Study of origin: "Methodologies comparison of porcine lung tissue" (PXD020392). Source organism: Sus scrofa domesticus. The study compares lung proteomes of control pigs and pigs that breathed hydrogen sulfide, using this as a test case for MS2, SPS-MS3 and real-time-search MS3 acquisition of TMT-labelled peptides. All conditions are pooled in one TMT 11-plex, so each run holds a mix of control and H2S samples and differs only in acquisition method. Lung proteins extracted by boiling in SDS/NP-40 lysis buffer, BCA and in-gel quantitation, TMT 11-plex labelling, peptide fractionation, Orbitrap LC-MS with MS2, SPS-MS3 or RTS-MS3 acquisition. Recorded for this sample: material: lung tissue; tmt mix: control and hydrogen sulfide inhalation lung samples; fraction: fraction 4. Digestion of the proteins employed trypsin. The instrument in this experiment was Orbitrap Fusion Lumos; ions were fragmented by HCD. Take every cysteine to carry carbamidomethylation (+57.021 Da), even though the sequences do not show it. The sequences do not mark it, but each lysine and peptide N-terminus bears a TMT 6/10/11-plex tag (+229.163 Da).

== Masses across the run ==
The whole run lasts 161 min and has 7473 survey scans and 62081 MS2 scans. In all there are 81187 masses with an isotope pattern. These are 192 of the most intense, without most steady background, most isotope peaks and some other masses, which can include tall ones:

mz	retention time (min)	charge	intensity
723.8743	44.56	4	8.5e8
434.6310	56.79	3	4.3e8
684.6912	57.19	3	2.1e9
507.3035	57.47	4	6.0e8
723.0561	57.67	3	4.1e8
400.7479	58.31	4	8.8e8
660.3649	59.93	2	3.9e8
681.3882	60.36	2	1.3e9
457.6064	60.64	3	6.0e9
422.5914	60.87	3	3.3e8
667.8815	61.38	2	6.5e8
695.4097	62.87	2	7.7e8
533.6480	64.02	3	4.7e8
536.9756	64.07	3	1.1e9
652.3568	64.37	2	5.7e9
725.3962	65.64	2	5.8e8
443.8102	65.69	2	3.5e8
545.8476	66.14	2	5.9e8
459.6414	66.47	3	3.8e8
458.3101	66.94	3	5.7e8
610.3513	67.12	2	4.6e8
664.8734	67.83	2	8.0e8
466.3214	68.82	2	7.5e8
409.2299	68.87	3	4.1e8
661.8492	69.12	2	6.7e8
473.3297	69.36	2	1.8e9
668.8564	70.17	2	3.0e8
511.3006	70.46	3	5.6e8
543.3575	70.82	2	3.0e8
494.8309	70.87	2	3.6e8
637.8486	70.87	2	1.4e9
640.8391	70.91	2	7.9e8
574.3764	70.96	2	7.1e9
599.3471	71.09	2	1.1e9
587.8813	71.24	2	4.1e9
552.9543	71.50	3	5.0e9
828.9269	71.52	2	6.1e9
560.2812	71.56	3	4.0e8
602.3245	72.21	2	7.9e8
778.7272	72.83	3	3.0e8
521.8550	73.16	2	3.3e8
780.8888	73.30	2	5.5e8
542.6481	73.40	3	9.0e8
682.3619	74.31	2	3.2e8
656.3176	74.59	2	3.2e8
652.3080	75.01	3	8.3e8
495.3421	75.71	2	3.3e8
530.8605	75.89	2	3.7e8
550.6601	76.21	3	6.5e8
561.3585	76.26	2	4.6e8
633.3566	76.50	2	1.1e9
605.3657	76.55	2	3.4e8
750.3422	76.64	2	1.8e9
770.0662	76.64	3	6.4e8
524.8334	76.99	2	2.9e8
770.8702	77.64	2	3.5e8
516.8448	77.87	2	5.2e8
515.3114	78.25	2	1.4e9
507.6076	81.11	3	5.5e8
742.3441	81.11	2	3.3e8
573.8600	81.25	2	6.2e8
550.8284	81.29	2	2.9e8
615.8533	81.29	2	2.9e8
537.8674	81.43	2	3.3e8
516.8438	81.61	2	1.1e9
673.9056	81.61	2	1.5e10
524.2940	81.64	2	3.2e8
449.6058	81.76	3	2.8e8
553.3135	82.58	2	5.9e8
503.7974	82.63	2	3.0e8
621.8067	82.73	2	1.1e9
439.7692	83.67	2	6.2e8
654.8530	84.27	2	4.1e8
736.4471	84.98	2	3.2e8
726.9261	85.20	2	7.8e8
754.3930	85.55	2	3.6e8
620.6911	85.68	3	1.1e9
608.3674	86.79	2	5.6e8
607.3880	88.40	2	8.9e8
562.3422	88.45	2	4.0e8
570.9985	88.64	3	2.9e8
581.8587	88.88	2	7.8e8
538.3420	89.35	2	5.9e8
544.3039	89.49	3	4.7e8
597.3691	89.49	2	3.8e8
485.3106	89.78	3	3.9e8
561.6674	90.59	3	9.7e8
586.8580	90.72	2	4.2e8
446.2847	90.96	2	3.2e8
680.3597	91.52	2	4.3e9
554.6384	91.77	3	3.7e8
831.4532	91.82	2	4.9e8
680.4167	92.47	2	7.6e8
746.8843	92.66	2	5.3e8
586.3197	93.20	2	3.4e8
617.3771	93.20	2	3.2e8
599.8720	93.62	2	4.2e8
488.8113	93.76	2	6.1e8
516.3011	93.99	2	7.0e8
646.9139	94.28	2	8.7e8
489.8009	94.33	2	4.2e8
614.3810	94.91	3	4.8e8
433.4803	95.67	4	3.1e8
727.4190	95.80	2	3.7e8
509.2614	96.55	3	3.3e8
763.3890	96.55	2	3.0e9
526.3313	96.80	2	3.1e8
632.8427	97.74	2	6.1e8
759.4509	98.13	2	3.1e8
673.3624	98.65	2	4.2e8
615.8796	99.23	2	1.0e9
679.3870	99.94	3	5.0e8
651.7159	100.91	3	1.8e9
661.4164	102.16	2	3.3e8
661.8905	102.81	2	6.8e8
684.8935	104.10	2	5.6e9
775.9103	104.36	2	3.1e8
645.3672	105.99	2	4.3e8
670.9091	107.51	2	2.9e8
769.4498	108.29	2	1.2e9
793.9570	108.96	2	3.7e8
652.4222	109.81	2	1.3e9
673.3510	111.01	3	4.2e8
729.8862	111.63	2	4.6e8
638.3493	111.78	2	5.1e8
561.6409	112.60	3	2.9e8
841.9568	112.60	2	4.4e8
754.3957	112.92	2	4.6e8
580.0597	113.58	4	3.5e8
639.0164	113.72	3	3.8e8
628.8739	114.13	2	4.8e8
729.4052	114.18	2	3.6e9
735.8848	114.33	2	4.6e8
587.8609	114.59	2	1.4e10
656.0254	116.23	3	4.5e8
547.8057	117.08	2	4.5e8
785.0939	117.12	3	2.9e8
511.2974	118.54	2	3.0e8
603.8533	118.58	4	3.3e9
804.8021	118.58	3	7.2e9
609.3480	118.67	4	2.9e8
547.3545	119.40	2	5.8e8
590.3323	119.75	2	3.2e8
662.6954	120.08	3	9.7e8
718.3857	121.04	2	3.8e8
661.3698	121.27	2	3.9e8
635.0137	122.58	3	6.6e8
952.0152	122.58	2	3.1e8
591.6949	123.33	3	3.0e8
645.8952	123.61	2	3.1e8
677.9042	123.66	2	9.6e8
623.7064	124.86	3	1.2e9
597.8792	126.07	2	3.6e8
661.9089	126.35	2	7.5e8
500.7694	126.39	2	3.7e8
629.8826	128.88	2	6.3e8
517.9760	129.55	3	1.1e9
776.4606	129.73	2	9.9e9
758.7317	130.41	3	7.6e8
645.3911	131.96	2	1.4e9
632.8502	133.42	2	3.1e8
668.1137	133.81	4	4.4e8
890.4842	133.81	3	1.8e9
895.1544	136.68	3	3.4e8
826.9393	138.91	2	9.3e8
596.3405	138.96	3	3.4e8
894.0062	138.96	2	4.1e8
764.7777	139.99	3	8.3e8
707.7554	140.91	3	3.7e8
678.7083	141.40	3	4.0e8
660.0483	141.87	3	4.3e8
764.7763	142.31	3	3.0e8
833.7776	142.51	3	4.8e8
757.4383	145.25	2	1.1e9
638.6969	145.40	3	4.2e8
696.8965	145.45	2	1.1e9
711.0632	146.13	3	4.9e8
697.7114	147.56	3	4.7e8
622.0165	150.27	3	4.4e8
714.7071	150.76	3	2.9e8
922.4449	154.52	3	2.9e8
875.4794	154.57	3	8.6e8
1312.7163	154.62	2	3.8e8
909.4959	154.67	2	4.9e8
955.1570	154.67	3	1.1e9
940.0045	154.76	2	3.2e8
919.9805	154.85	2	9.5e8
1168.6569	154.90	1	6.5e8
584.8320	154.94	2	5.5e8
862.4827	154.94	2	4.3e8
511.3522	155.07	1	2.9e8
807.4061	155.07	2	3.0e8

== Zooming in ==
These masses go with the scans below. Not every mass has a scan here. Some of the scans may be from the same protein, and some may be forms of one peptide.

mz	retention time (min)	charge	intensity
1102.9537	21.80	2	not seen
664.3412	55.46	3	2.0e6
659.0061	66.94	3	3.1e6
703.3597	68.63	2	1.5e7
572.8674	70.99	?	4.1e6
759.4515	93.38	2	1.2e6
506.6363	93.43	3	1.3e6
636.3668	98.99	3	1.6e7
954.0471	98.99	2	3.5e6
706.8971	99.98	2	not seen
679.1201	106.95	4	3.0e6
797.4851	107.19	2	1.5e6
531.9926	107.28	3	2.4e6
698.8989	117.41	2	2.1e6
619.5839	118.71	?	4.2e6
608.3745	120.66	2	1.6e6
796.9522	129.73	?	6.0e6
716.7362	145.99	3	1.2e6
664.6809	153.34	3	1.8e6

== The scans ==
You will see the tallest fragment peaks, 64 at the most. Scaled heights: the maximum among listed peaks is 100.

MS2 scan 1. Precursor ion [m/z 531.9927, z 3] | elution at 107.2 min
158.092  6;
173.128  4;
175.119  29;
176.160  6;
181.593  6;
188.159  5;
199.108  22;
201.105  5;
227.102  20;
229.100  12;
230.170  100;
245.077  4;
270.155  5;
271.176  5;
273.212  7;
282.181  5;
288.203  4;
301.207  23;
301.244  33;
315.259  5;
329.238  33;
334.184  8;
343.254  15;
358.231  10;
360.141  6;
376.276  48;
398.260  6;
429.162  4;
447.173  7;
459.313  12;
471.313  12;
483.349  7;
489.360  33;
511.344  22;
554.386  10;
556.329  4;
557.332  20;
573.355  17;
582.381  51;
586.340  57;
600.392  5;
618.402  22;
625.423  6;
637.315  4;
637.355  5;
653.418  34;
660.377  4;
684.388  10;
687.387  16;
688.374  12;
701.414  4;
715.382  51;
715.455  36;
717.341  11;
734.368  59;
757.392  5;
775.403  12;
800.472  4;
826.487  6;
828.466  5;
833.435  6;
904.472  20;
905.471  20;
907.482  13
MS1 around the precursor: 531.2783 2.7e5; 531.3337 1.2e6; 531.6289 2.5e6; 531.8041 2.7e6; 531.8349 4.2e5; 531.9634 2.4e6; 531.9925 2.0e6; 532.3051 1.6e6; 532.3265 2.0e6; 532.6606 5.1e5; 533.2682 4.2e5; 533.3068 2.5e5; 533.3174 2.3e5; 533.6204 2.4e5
Assignments:
- 230.170: cleaved tag
- 582.381: b4+
- 376.276: y1+
- 715.455: y4+
- 653.418: b5+
- 489.360: y2+
- 301.207: b1+
- 618.402: y3+
- 511.344: b3+
- 358.231: y4++
- 554.386: a4+
- 273.212: a1+
- 483.349: a3+
- 625.423: a5+
- 398.260: b2+
- 826.487: y5-H2O+
- 600.392: y3-H2O+
- 282.181: int PIA
Best hit: APIAAPEPELK (0.99)
From: Protein 4.1 (A0A8D0T2F0)
Likely also present: VPMMSLR, 2+, precursor 531.80. Ions: y1+ 175.119, y2+ 288.203, b3+ 557.332, y5+ 637.315, b4+ 688.374, y6+ 734.368, b5+ 775.403

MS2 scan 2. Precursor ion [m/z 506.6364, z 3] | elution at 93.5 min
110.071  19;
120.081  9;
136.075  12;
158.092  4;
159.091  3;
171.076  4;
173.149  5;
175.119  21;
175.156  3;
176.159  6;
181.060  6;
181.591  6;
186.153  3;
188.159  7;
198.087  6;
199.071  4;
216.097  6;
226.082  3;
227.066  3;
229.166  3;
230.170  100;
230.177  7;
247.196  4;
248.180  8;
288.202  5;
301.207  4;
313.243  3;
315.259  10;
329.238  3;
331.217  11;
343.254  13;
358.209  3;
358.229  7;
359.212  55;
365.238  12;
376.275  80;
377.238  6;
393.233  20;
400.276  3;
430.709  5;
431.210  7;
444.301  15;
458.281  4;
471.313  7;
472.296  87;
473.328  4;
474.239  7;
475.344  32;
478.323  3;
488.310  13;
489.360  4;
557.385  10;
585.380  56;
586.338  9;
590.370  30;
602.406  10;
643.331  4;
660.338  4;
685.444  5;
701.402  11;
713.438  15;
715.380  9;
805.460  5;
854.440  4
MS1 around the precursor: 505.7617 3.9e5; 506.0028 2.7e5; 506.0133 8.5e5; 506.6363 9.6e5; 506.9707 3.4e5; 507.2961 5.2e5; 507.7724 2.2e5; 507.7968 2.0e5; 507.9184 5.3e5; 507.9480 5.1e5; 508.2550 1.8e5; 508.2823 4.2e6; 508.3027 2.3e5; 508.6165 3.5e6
Assignments:
- 230.170: cleaved tag
- 472.296: b2+
- 376.275: y1+
- 585.380: b3+
- 359.212: b1+
- 475.344: y2+
- 590.370: y3+
- 713.438: b4+
- 444.301: a2+
- 701.402: y4-NH3+
- 331.217: a1+
- 557.385: a3+
- 216.097: int QS
- 198.087: int QS-H2O
- 805.460: y5+
- 685.444: a4+
Best hit: ELLQSQDVK (0.99)
From: CBP80/20-dependent translation initiation factor (A0A8D0NBE4)

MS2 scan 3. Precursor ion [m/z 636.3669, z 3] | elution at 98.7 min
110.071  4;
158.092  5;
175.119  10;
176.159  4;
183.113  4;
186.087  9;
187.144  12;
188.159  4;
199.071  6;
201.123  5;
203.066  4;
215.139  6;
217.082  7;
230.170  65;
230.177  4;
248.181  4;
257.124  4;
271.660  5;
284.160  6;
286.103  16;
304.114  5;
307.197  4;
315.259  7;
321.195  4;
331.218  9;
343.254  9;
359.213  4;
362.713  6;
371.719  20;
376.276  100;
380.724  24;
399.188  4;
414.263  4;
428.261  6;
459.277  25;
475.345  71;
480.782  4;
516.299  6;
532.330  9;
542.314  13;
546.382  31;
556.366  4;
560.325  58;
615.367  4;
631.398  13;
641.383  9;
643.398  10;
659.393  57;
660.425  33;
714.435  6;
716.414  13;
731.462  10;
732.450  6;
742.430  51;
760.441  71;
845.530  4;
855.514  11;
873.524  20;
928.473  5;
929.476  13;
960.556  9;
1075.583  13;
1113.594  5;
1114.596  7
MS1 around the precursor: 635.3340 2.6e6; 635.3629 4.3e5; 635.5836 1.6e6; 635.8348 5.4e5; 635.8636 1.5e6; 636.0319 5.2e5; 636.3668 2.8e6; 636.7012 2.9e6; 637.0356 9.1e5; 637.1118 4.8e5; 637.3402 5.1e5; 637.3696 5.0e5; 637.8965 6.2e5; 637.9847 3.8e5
Assignments:
- 376.276: y1+
- 475.345: y2+
- 760.441: b5+
- 230.170: cleaved tag
- 560.325: b3+
- 659.393: b4+
- 742.430: b5-H2O+
- 660.425: y4+
- 546.382: y3+
- 459.277: b2+
- 873.524: b6+
- 286.103: int SDT-H2O
- 1075.583: b8+
- 631.398: a4+
- 542.314: b3-H2O+
- 187.144: int TL-CO
- 855.514: b6-H2O+
- 643.398: y4-NH3+
- 731.462: y5+
- 331.218: b1+
- 532.330: a3+
- 641.383: b4-H2O+
- 186.087: int AN
- 960.556: b7+
- 217.082: int DT
- 199.071: int DT-H2O
- 215.139: int TL
- 732.450: a5+
- 714.435: y5-NH3+
- 304.114: int SDT
- 158.092: int AN-CO
- 201.123: int TV
- 845.530: a6+
- 257.124: int ANA
- 203.066: int SD
- 183.113: int TV-H2O
Best hit: TQTVTLSDTANAVK (0.99)
From: Protein 4.1 (A0A8D0T2F0)

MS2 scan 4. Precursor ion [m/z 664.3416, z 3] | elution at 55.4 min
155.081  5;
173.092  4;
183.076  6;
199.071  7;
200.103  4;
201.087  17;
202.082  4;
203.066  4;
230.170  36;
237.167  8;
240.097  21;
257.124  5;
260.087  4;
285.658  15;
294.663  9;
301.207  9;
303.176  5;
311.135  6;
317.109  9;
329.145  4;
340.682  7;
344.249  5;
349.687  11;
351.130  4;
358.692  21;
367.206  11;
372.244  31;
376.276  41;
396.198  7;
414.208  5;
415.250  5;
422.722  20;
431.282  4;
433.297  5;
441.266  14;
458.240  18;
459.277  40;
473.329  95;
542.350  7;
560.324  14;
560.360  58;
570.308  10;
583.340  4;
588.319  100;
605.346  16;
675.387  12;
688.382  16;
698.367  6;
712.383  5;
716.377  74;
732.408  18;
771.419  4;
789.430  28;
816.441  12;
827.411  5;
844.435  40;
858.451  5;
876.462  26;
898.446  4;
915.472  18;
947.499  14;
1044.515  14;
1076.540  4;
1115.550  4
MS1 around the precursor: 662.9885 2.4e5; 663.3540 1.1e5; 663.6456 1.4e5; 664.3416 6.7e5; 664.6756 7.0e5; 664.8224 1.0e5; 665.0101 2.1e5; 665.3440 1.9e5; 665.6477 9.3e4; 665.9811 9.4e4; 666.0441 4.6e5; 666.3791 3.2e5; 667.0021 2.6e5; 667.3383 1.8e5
Assignments:
- 588.319: b4+
- 473.329: y2+
- 716.377: b5+
- 560.360: y3+
- 376.276: y1+
- 844.435: b6+
- 459.277: b3+
- 230.170: cleaved tag
- 372.244: b2+
- 789.430: y6+
- 876.462: y7+
- 915.472: b7+
- 732.408: y5+
- 201.087: int AE
- 688.382: a5+
- 1044.515: b8+
- 947.499: y8+
- 441.266: b3-H2O+
- 560.324: a4+
- 816.441: a6+
- 675.387: y4+
- 570.308: b4-H2O+
- 301.207: b1+
- 317.109: int SGGD
- 237.167: y2++
- 542.350: y3-H2O+
- 183.076: int AE-H2O
- 698.367: b5-H2O+
- 311.135: int QAE-H2O
- 827.411: b6-NH3+
- 257.124: int QQ
- 344.249: a2+
- 858.451: y7-H2O+
- 1076.540: y9+
- 202.082: int SGG
- 173.092: int AE-CO
- 200.103: int QA
- 203.066: int DS
- 771.419: y6-H2O+
- 1115.550: b9+
- 431.282: a3+
- 329.145: int QAE
- 898.446: b7-NH3+
- 260.087: int GDS
Best hit: AASEQQAEASGGDSPK (0.99)
From: Forkhead box protein K1 (A0A8D1LCT1)

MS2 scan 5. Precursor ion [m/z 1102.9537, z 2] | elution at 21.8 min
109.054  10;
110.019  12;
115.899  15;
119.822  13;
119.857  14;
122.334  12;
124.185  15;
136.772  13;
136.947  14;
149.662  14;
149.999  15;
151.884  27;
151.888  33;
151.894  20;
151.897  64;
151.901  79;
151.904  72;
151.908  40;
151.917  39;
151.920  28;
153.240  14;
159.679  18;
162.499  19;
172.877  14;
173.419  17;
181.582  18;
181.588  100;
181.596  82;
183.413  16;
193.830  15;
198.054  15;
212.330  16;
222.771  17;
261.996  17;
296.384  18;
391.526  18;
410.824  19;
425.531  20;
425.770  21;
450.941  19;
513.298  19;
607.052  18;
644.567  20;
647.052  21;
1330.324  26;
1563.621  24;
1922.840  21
Assignments: no ion series assigned
Best hit: none found

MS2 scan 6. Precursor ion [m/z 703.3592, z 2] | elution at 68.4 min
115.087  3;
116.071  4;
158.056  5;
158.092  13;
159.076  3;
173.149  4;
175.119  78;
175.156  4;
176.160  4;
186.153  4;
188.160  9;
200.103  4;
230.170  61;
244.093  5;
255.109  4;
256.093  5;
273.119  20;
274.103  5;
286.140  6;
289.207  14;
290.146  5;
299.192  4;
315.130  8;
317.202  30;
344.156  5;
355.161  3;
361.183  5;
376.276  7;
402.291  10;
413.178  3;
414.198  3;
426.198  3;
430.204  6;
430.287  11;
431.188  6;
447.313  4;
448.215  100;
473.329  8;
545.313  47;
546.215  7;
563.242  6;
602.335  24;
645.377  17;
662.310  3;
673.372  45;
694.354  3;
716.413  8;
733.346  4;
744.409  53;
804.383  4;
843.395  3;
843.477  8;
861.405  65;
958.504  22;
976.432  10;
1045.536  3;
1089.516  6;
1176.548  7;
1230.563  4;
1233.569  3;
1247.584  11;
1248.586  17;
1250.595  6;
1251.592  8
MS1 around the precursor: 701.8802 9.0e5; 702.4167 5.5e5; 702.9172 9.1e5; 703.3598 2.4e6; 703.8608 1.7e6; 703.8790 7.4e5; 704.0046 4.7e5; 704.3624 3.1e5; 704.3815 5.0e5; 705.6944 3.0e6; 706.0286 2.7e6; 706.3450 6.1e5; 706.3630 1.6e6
Assignments:
- 448.215: y4+
- 175.119: y1+
- 861.405: y9+
- 230.170: cleaved tag
- 744.409: b6+
- 545.313: b3+
- 673.372: b5+
- 317.202: b1+
- 602.335: b4+
- 958.504: b8+
- 273.119: y2-NH3+
- 645.377: a5+
- 289.207: a1+
- 158.092: y1-NH3+
- 430.287: b2+
- 402.291: a2+
- 976.432: y10+
- 716.413: a6+
- 843.477: b7+
- 315.130: int DGAA
- 546.215: y5-NH3+
- 286.140: int LDG
- 563.242: y5+
- 430.204: y4-H2O+
- 431.188: y4-NH3+
- 1089.516: y11+
- 344.156: y3-NH3+
- 256.093: int DSA-H2O
- 361.183: y3+
- 274.103: int DSA
- 290.146: y2+
- 244.093: int DGA
- 200.103: int GAA
- 733.346: y7+
- 804.383: y8+
- 662.310: y6+
- 159.076: int SA
- 843.395: y9-H2O+
- 694.354: p-H2O++
- 1045.536: b9+
Best hit: SLDGAAVDSADR (0.99)
From: Protein 4.1 (A0A8D0T2F0)

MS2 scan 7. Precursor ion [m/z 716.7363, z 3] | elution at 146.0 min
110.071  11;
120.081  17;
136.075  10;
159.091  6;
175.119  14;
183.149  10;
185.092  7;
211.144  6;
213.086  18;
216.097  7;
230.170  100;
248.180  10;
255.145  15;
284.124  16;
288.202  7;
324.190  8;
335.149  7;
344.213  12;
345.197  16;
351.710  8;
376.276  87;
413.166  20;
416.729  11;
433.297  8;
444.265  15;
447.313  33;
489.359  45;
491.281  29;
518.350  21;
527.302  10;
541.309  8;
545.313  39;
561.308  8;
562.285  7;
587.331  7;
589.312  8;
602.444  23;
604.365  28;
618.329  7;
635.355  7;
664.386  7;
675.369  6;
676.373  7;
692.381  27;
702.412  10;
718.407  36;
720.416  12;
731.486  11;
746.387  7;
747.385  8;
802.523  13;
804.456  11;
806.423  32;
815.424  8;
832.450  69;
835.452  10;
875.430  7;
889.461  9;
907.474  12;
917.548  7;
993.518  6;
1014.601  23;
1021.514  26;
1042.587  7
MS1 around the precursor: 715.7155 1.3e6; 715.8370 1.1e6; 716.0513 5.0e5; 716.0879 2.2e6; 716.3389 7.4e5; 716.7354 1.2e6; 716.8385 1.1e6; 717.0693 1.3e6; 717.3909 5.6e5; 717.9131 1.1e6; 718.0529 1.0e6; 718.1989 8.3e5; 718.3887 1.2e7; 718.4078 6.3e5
Assignments:
- 230.170: cleaved tag
- 376.276: y1+
- 489.359: y2+
- 545.313: b3+
- 806.423: b5+
- 692.381: b4+
- 1021.514: b7+
- 1014.601: y7+
- 602.444: y3+
- 413.166: int PDAE
- 120.081: Imm-F
- 345.197: b1+
- 284.124: int PDA
- 444.265: b2+
- 802.523: y5+
- 907.474: b6+
- 731.486: y4+
- 527.302: b3-H2O+
- 889.461: b6-H2O+
- 664.386: a4+
- 917.548: y6+
- 993.518: a7+
Best hit: DVTFNTNLPDAEILK (0.99)
From: Mitogen-activated protein kinase kinase kinase 20 (MAP3K20, A0A8D1MV63)
Likely also present: TETGQELECLQDHLDDLAVECR, 4+, precursor 715.84. Ions: y1+ 175.119, y2+ 335.149, b3+ 561.308, b4+ 618.329, b5+ 746.387, y6+ 747.385, b6+ 875.430

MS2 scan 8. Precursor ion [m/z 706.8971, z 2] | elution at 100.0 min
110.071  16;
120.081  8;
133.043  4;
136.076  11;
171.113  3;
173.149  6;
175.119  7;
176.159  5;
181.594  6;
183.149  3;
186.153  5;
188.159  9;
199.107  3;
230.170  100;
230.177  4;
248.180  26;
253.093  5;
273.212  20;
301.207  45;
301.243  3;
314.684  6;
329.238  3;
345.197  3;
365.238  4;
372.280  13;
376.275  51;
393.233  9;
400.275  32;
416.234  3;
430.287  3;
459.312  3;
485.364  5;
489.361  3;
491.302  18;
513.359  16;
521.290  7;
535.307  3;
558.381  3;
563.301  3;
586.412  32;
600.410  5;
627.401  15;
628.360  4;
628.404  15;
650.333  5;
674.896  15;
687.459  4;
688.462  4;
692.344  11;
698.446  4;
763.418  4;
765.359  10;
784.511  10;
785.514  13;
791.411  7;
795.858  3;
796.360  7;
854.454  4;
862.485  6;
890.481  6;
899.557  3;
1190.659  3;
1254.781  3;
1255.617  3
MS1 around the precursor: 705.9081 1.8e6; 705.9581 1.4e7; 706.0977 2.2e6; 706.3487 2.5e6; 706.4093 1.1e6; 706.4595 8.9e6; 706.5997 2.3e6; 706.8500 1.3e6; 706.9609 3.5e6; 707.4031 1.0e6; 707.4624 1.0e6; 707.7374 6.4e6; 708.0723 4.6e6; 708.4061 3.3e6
Assignments:
- 230.170: cleaved tag
- 376.275: y1+
- 674.896: p-CH4SO++
- 692.344: b4+
- 120.081: Imm-F
- 791.411: b5+
- 890.481: b6+
- 862.485: a6+
- 763.418: a5+
- 558.381: y3-CH4SO+
- 416.234: b2+
- 459.312: y2-CH4SO+
- 563.301: b3+
- 535.307: a3+
Best hit: GEFEVVM[Oxidation]K (0.90)
From: Paladin (A0A8D1T3D9)
Likely also present: AVLNPTPIK, 2+, precursor 705.96. Ions: b2+ 400.275, y2+ 489.361, b3+ 513.359, y3+ 586.412, b4+ 627.401, y4+ 687.459, y5+ 784.511

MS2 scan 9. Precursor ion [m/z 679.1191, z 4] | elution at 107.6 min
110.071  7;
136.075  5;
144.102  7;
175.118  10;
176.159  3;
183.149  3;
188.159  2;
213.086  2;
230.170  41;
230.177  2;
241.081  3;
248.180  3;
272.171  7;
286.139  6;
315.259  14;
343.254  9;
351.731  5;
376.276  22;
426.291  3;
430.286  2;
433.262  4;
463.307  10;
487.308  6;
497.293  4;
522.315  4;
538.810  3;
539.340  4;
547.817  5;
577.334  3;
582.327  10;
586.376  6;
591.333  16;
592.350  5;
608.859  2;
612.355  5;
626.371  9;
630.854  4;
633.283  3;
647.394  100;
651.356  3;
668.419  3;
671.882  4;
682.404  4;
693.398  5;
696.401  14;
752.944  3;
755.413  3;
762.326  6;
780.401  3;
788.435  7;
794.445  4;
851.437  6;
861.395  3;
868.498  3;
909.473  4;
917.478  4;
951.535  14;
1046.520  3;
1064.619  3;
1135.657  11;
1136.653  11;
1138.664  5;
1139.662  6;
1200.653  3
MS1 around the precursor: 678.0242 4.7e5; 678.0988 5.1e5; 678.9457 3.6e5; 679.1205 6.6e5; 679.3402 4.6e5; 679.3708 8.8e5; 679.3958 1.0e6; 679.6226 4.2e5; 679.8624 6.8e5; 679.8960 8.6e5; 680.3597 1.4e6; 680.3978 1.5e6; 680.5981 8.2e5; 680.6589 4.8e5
Assignments:
- 230.170: cleaved tag
- 591.333: b6++
- 696.401: b8++
- 582.327: b6-H2O++
- 175.118: y1+
- 110.071: Imm-H
- 272.171: y2+
- 286.139: int TSP
- 851.437: y7+
- 136.075: Imm-Y
- 547.817: b5++
- 351.731: b2++
- 630.854: b7-H2O++
- 497.293: b4++
- 522.315: y4+
- 433.262: b3++
- 780.401: y6+
- 538.810: b5-H2O++
- 651.356: y5+
- 752.944: b9++
Best hit: KDYQTSPLLETQAEEHLPR (0.99)
From: Scinderin (A0A8D0N471)

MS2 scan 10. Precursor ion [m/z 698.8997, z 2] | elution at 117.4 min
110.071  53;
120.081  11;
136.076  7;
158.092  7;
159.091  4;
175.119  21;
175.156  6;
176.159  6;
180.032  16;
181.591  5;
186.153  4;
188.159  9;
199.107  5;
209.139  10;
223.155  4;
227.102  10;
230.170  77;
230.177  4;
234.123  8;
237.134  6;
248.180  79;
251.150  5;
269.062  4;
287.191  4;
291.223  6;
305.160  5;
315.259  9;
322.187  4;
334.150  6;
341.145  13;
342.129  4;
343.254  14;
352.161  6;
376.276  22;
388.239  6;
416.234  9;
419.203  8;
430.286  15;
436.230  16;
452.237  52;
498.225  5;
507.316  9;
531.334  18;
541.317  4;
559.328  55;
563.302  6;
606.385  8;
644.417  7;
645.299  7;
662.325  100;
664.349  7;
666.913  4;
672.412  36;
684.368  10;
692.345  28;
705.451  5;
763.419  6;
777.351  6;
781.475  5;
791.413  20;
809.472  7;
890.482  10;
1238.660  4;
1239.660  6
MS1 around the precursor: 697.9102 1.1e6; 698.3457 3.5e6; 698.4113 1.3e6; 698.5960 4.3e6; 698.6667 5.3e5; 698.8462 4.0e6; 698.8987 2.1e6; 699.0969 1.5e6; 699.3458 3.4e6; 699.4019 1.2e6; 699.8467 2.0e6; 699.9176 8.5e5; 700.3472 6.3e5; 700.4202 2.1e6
Relative to scan 8, the neutral mass is about 15.99 Da lighter. Recurring here: that scan's b2+, b3+, b4+, b5+, b6+ and y1+.
Assignments:
- 230.170: cleaved tag
- 692.345: b4+
- 376.276: y1+
- 791.413: b5+
- 120.081: Imm-F
- 890.482: b6+
- 507.316: y2+
- 416.234: b2+
- 606.385: y3+
- 664.349: a4+
- 763.419: a5+
- 563.302: b3+
- 388.239: a2+
- 705.451: y4+
- 287.191: b1+
Best hit: GEFEVVMK (0.90)
From: Paladin (A0A8D1T3D9)

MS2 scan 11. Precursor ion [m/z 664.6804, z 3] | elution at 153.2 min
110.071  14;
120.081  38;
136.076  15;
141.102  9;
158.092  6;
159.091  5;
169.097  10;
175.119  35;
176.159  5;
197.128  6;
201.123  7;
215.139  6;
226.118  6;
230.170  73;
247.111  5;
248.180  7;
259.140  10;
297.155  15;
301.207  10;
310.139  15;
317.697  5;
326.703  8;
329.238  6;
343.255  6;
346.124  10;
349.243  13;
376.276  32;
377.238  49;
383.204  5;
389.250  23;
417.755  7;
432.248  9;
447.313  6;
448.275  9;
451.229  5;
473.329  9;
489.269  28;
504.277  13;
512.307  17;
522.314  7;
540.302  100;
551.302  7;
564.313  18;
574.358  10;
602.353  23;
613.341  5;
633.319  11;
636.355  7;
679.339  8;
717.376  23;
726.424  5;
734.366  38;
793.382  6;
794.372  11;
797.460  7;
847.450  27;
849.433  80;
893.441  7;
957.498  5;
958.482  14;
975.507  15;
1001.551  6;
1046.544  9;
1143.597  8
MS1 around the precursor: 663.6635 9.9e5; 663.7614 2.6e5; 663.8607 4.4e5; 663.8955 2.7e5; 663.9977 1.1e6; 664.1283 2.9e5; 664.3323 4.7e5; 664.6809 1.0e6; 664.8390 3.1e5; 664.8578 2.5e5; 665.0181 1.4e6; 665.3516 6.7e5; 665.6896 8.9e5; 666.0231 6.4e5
Assignments:
- 540.302: b2+
- 849.433: b5+
- 230.170: cleaved tag
- 377.238: b1+
- 734.366: y6+
- 120.081: Imm-F
- 175.119: y1+
- 847.450: y7+
- 389.250: y3+
- 512.307: a2+
- 310.139: int PPD
- 975.507: y8+
- 297.155: int PAQ
- 136.076: Imm-Y
- 958.482: y8-NH3+
- 349.243: a1+
- 504.277: y4+
- 633.319: y5+
- 259.140: y2-NH3+
- 346.124: int TED
- 169.097: int PA
- 141.102: int PA-CO
- 1046.544: y9+
- 1143.597: y10+
- 197.128: int LT-H2O
- 215.139: int LT
- 158.092: y1-NH3+
- 957.498: y8-H2O+
Best hit: FYPPDPAQLTEDITR (0.99)
From: Protein 4.1 (A0A8D0T2F0)
Likely also present: FAPGDFQGFALVNPQR, 3+, precursor 665.02. Ions: b2+ 448.275, b4+ 602.353, y5+ 613.341, b5+ 717.376, y6+ 726.424, y7+ 797.460, y9+ 1001.551

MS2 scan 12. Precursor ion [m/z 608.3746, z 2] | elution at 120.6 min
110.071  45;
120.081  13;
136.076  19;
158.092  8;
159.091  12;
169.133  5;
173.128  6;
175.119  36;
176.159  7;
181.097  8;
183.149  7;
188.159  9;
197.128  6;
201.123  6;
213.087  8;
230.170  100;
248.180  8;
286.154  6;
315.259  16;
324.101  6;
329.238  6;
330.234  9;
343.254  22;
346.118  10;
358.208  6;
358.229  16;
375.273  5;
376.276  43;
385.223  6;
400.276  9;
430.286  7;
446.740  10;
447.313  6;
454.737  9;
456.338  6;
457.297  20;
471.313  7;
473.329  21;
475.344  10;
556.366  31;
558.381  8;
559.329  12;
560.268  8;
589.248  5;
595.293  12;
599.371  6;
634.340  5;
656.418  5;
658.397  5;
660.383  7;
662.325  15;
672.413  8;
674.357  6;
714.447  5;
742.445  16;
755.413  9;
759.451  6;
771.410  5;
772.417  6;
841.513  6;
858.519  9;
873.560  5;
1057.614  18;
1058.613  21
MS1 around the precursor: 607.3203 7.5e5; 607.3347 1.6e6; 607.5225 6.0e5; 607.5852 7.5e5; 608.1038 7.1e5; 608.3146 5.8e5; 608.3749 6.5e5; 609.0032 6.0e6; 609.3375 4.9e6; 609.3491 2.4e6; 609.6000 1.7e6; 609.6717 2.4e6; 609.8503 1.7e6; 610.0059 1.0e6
Assignments:
- 230.170: cleaved tag
- 175.119: y1+
- 556.366: b3+
- 457.297: b2+
- 358.229: b1+
- 742.445: b4+
- 159.091: Imm-W
- 858.519: y7+
- 330.234: a1+
- 158.092: y1-NH3+
- 660.383: y5+
- 759.451: y6+
- 385.223: int VVW
- 358.208: y3-NH3+
- 599.371: p-H2O++
- 841.513: b5+
- 714.447: a4+
Best hit: QVVWVSLR (0.99)
From: Paladin (A0A8D1T3D9)

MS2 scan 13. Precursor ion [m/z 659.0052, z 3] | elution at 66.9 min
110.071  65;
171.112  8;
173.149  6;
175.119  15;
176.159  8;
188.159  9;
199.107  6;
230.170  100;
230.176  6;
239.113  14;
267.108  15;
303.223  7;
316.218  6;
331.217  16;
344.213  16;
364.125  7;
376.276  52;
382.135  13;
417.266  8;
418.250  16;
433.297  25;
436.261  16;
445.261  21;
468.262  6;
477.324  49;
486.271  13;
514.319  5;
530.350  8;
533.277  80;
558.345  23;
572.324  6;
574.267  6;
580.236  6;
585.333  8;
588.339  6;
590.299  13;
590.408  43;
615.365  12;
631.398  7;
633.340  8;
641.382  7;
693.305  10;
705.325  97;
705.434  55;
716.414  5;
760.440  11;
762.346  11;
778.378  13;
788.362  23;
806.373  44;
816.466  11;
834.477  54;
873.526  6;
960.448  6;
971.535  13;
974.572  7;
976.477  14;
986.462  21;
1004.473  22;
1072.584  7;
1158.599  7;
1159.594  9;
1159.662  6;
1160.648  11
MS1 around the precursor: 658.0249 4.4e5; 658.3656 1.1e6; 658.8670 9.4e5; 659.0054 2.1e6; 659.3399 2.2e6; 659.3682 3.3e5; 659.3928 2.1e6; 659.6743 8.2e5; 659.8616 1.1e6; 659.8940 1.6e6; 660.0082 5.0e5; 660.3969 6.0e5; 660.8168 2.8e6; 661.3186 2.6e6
Assignments:
- 230.170: cleaved tag
- 705.325: b5+
- 533.277: b3+
- 110.071: Imm-H
- 705.434: y4+
- 834.477: y5+
- 376.276: y1+
- 477.324: y2+
- 806.373: b6+
- 590.408: y3+
- 788.362: b6-H2O+
- 1004.473: b8+
- 986.462: b8-H2O+
- 331.217: b1+
- 344.213: y4-H2O++
- 418.250: b2+
- 267.108: int HE
- 976.477: a8+
- 239.113: int TH
- 382.135: int HED
- 778.378: a6+
- 590.299: b4+
- 486.271: y6++
- 971.535: y6+
- 816.466: y5-H2O+
- 693.305: b11++
- 171.112: int TP-CO
- 364.125: int HED-H2O
- 303.223: a1+
- 1072.584: y7+
- 580.236: int PTHED
- 199.107: int TP
Best hit: TSN[Deamidated]GDTPTHEDLTK (0.99)
From: Protein 4.1 (A0A8D0T2F0)

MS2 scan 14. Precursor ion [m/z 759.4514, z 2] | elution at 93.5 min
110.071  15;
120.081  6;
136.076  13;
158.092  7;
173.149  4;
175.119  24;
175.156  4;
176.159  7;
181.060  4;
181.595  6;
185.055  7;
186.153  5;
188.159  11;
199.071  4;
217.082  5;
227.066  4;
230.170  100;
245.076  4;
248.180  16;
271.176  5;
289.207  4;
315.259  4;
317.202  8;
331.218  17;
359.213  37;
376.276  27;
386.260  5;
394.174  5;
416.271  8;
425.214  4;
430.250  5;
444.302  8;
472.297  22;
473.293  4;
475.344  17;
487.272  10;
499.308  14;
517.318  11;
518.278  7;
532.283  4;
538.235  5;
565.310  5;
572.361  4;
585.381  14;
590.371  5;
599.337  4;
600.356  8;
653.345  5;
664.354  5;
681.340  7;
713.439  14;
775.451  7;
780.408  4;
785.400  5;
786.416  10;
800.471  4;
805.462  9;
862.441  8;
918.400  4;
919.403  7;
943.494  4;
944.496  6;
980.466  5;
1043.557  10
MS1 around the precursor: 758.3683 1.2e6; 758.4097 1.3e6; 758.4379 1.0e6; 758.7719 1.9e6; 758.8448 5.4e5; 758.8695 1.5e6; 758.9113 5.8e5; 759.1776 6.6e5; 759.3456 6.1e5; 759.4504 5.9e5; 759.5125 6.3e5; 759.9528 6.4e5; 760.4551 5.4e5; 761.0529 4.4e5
Same neutral mass as scan 2, at another charge and at about the same time. The peaks in common include that scan's b1+, b2+, b3+, b4+, y1+, y2+, y3+ and y5+.
Assignments:
- 230.170: cleaved tag
- 359.213: b1+
- 376.276: y1+
- 472.297: b2+
- 475.344: y2+
- 331.218: a1+
- 585.381: b3+
- 713.439: b4+
- 1043.557: b7+
- 805.462: y5+
- 444.302: a2+
- 590.371: y3+
- 572.361: y3-H2O+
- 800.471: b5+
Best hit: ELLQSQDVK (0.99)
From: CBP80/20-dependent translation initiation factor (A0A8D0NBE4)

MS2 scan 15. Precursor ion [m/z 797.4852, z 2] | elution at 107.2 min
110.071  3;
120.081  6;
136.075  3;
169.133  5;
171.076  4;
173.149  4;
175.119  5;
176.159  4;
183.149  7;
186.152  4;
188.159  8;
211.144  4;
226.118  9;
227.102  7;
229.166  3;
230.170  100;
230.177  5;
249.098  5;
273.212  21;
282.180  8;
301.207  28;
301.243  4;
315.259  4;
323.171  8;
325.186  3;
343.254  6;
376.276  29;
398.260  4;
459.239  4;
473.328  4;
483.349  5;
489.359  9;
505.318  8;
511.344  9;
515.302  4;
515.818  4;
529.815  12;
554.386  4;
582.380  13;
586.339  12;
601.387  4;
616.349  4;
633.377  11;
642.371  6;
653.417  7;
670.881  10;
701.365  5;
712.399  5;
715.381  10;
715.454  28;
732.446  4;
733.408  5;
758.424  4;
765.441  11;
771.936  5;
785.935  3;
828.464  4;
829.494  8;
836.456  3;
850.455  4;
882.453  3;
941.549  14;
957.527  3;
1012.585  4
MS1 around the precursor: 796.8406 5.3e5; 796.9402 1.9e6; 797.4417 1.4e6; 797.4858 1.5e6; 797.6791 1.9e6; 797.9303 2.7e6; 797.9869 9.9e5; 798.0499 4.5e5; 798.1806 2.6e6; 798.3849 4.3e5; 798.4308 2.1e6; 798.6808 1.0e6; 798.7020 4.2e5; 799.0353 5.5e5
Same neutral mass as scan 1, at another charge and at about the same time. Shared peaks include scan 1's b1+, b2+, b3+, b4+, b5+, y1+, y2+ and y4+.
Assignments:
- 230.170: cleaved tag
- 376.276: y1+
- 301.207: b1+
- 715.454: y4+
- 273.212: a1+
- 941.549: y6+
- 582.380: b4+
- 489.359: y2+
- 511.344: b3+
- 282.180: int PIA
- 653.417: b5+
- 483.349: a3+
- 398.260: b2+
- 554.386: a4+
- 1012.585: y7+
Best hit: APIAAPEPELK (0.99)
From: Protein 4.1 (A0A8D0T2F0)
Likely also present: APSSEKPQGM[Oxidation]FEPPQVSSPVQEK, 4+, precursor 797.68. Ions: y2+ 505.318, y3+ 633.377, b5+ 701.365, y4+ 732.446, y5+ 829.494

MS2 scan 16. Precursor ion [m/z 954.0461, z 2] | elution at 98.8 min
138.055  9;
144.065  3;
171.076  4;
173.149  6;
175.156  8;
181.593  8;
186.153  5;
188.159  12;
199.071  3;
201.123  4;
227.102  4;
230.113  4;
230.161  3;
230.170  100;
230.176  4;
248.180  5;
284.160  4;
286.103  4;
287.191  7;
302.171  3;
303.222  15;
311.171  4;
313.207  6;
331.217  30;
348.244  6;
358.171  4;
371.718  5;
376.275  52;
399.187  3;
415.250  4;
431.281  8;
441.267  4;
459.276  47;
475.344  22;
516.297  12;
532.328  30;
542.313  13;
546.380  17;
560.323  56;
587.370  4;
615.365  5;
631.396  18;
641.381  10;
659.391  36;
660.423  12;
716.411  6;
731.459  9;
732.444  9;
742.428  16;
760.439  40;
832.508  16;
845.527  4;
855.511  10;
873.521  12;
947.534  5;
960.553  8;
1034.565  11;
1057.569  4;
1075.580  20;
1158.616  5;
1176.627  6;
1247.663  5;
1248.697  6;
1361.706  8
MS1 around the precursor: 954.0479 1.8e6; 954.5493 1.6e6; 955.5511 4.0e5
Same neutral mass as scan 3, in a different charge state and at about the same time. Recurring here: scan 3's b6+, b7+, b8+, y1+, y2+, y3+, y4+ and y5+.
Assignments:
- 230.170: cleaved tag
- 560.323: b3+
- 376.275: y1+
- 459.276: b2+
- 760.439: b5+
- 659.391: b4+
- 331.217: b1+
- 532.328: a3+
- 475.344: y2+
- 1075.580: b8+
- 631.396: a4+
- 546.380: y3+
- 742.428: b5-H2O+
- 832.508: y6+
- 303.222: a1+
- 542.313: b3-H2O+
- 873.521: b6+
- 660.423: y4+
- 1034.565: y8+
- 641.381: b4-H2O+
- 855.511: b6-H2O+
- 731.459: y5+
- 732.444: a5+
- 1361.706: b11+
- 431.281: a2+
- 960.553: b7+
- 1248.697: y10+
- 1176.627: b9+
- 947.534: y7+
- 1247.663: b10+
- 1158.616: b9-H2O+
- 845.527: a6+
- 441.267: b2-H2O+
- 1057.569: b8-H2O+
- 201.123: int TV
- 284.160: int TVT-H2O
- 358.171: int TANA
- 230.113: int QT
- 302.171: int TVT
Best hit: TQTVTLSDTANAVK (0.99)
From: Protein 4.1 (A0A8D0T2F0)

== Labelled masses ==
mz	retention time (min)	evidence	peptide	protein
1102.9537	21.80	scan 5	not assigned	-
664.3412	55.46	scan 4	AASEQQAEASGGDSPK	Forkhead box protein K1 (A0A8D1LCT1)
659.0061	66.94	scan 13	TSN[Deamidated]GDTPTHEDLTK	Protein 4.1 (A0A8D0T2F0)
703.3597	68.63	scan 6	SLDGAAVDSADR	Protein 4.1 (A0A8D0T2F0)
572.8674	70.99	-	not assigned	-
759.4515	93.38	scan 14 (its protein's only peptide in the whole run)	ELLQSQDVK	CBP80/20-dependent translation initiation factor (A0A8D0NBE4) (rests on one peptide)
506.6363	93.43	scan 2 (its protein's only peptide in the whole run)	ELLQSQDVK	CBP80/20-dependent translation initiation factor (A0A8D0NBE4) (rests on one peptide)
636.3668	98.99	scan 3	TQTVTLSDTANAVK	Protein 4.1 (A0A8D0T2F0)
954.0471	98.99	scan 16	TQTVTLSDTANAVK	Protein 4.1 (A0A8D0T2F0)
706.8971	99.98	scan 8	GEFEVVM[Oxidation]K	Paladin (A0A8D1T3D9)
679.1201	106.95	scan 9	KDYQTSPLLETQAEEHLPR	Scinderin (A0A8D0N471)
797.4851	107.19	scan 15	APIAAPEPELK	Protein 4.1 (A0A8D0T2F0)
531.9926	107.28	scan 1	APIAAPEPELK	Protein 4.1 (A0A8D0T2F0)
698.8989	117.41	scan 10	GEFEVVMK	Paladin (A0A8D1T3D9)
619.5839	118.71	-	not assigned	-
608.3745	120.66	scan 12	QVVWVSLR	Paladin (A0A8D1T3D9)
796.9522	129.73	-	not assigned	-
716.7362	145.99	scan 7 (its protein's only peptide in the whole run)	DVTFNTNLPDAEILK	MAP3K20 (rests on one peptide)
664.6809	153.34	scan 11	FYPPDPAQLTEDITR	Protein 4.1 (A0A8D0T2F0)

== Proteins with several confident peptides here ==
- Scans 1, 3, 6, 11, 13, 15 and 16: 5 peptides of Protein 4.1 (A0A8D0T2F0). These scans cover residues 74-87, 149-159, 307-321, 561-572 and 747-760 of its 877 residues.
- Scans 8, 10 and 12: 2 peptides of Paladin (A0A8D1T3D9). These scans cover residues 541-548 and 704-711 of its 1022 residues.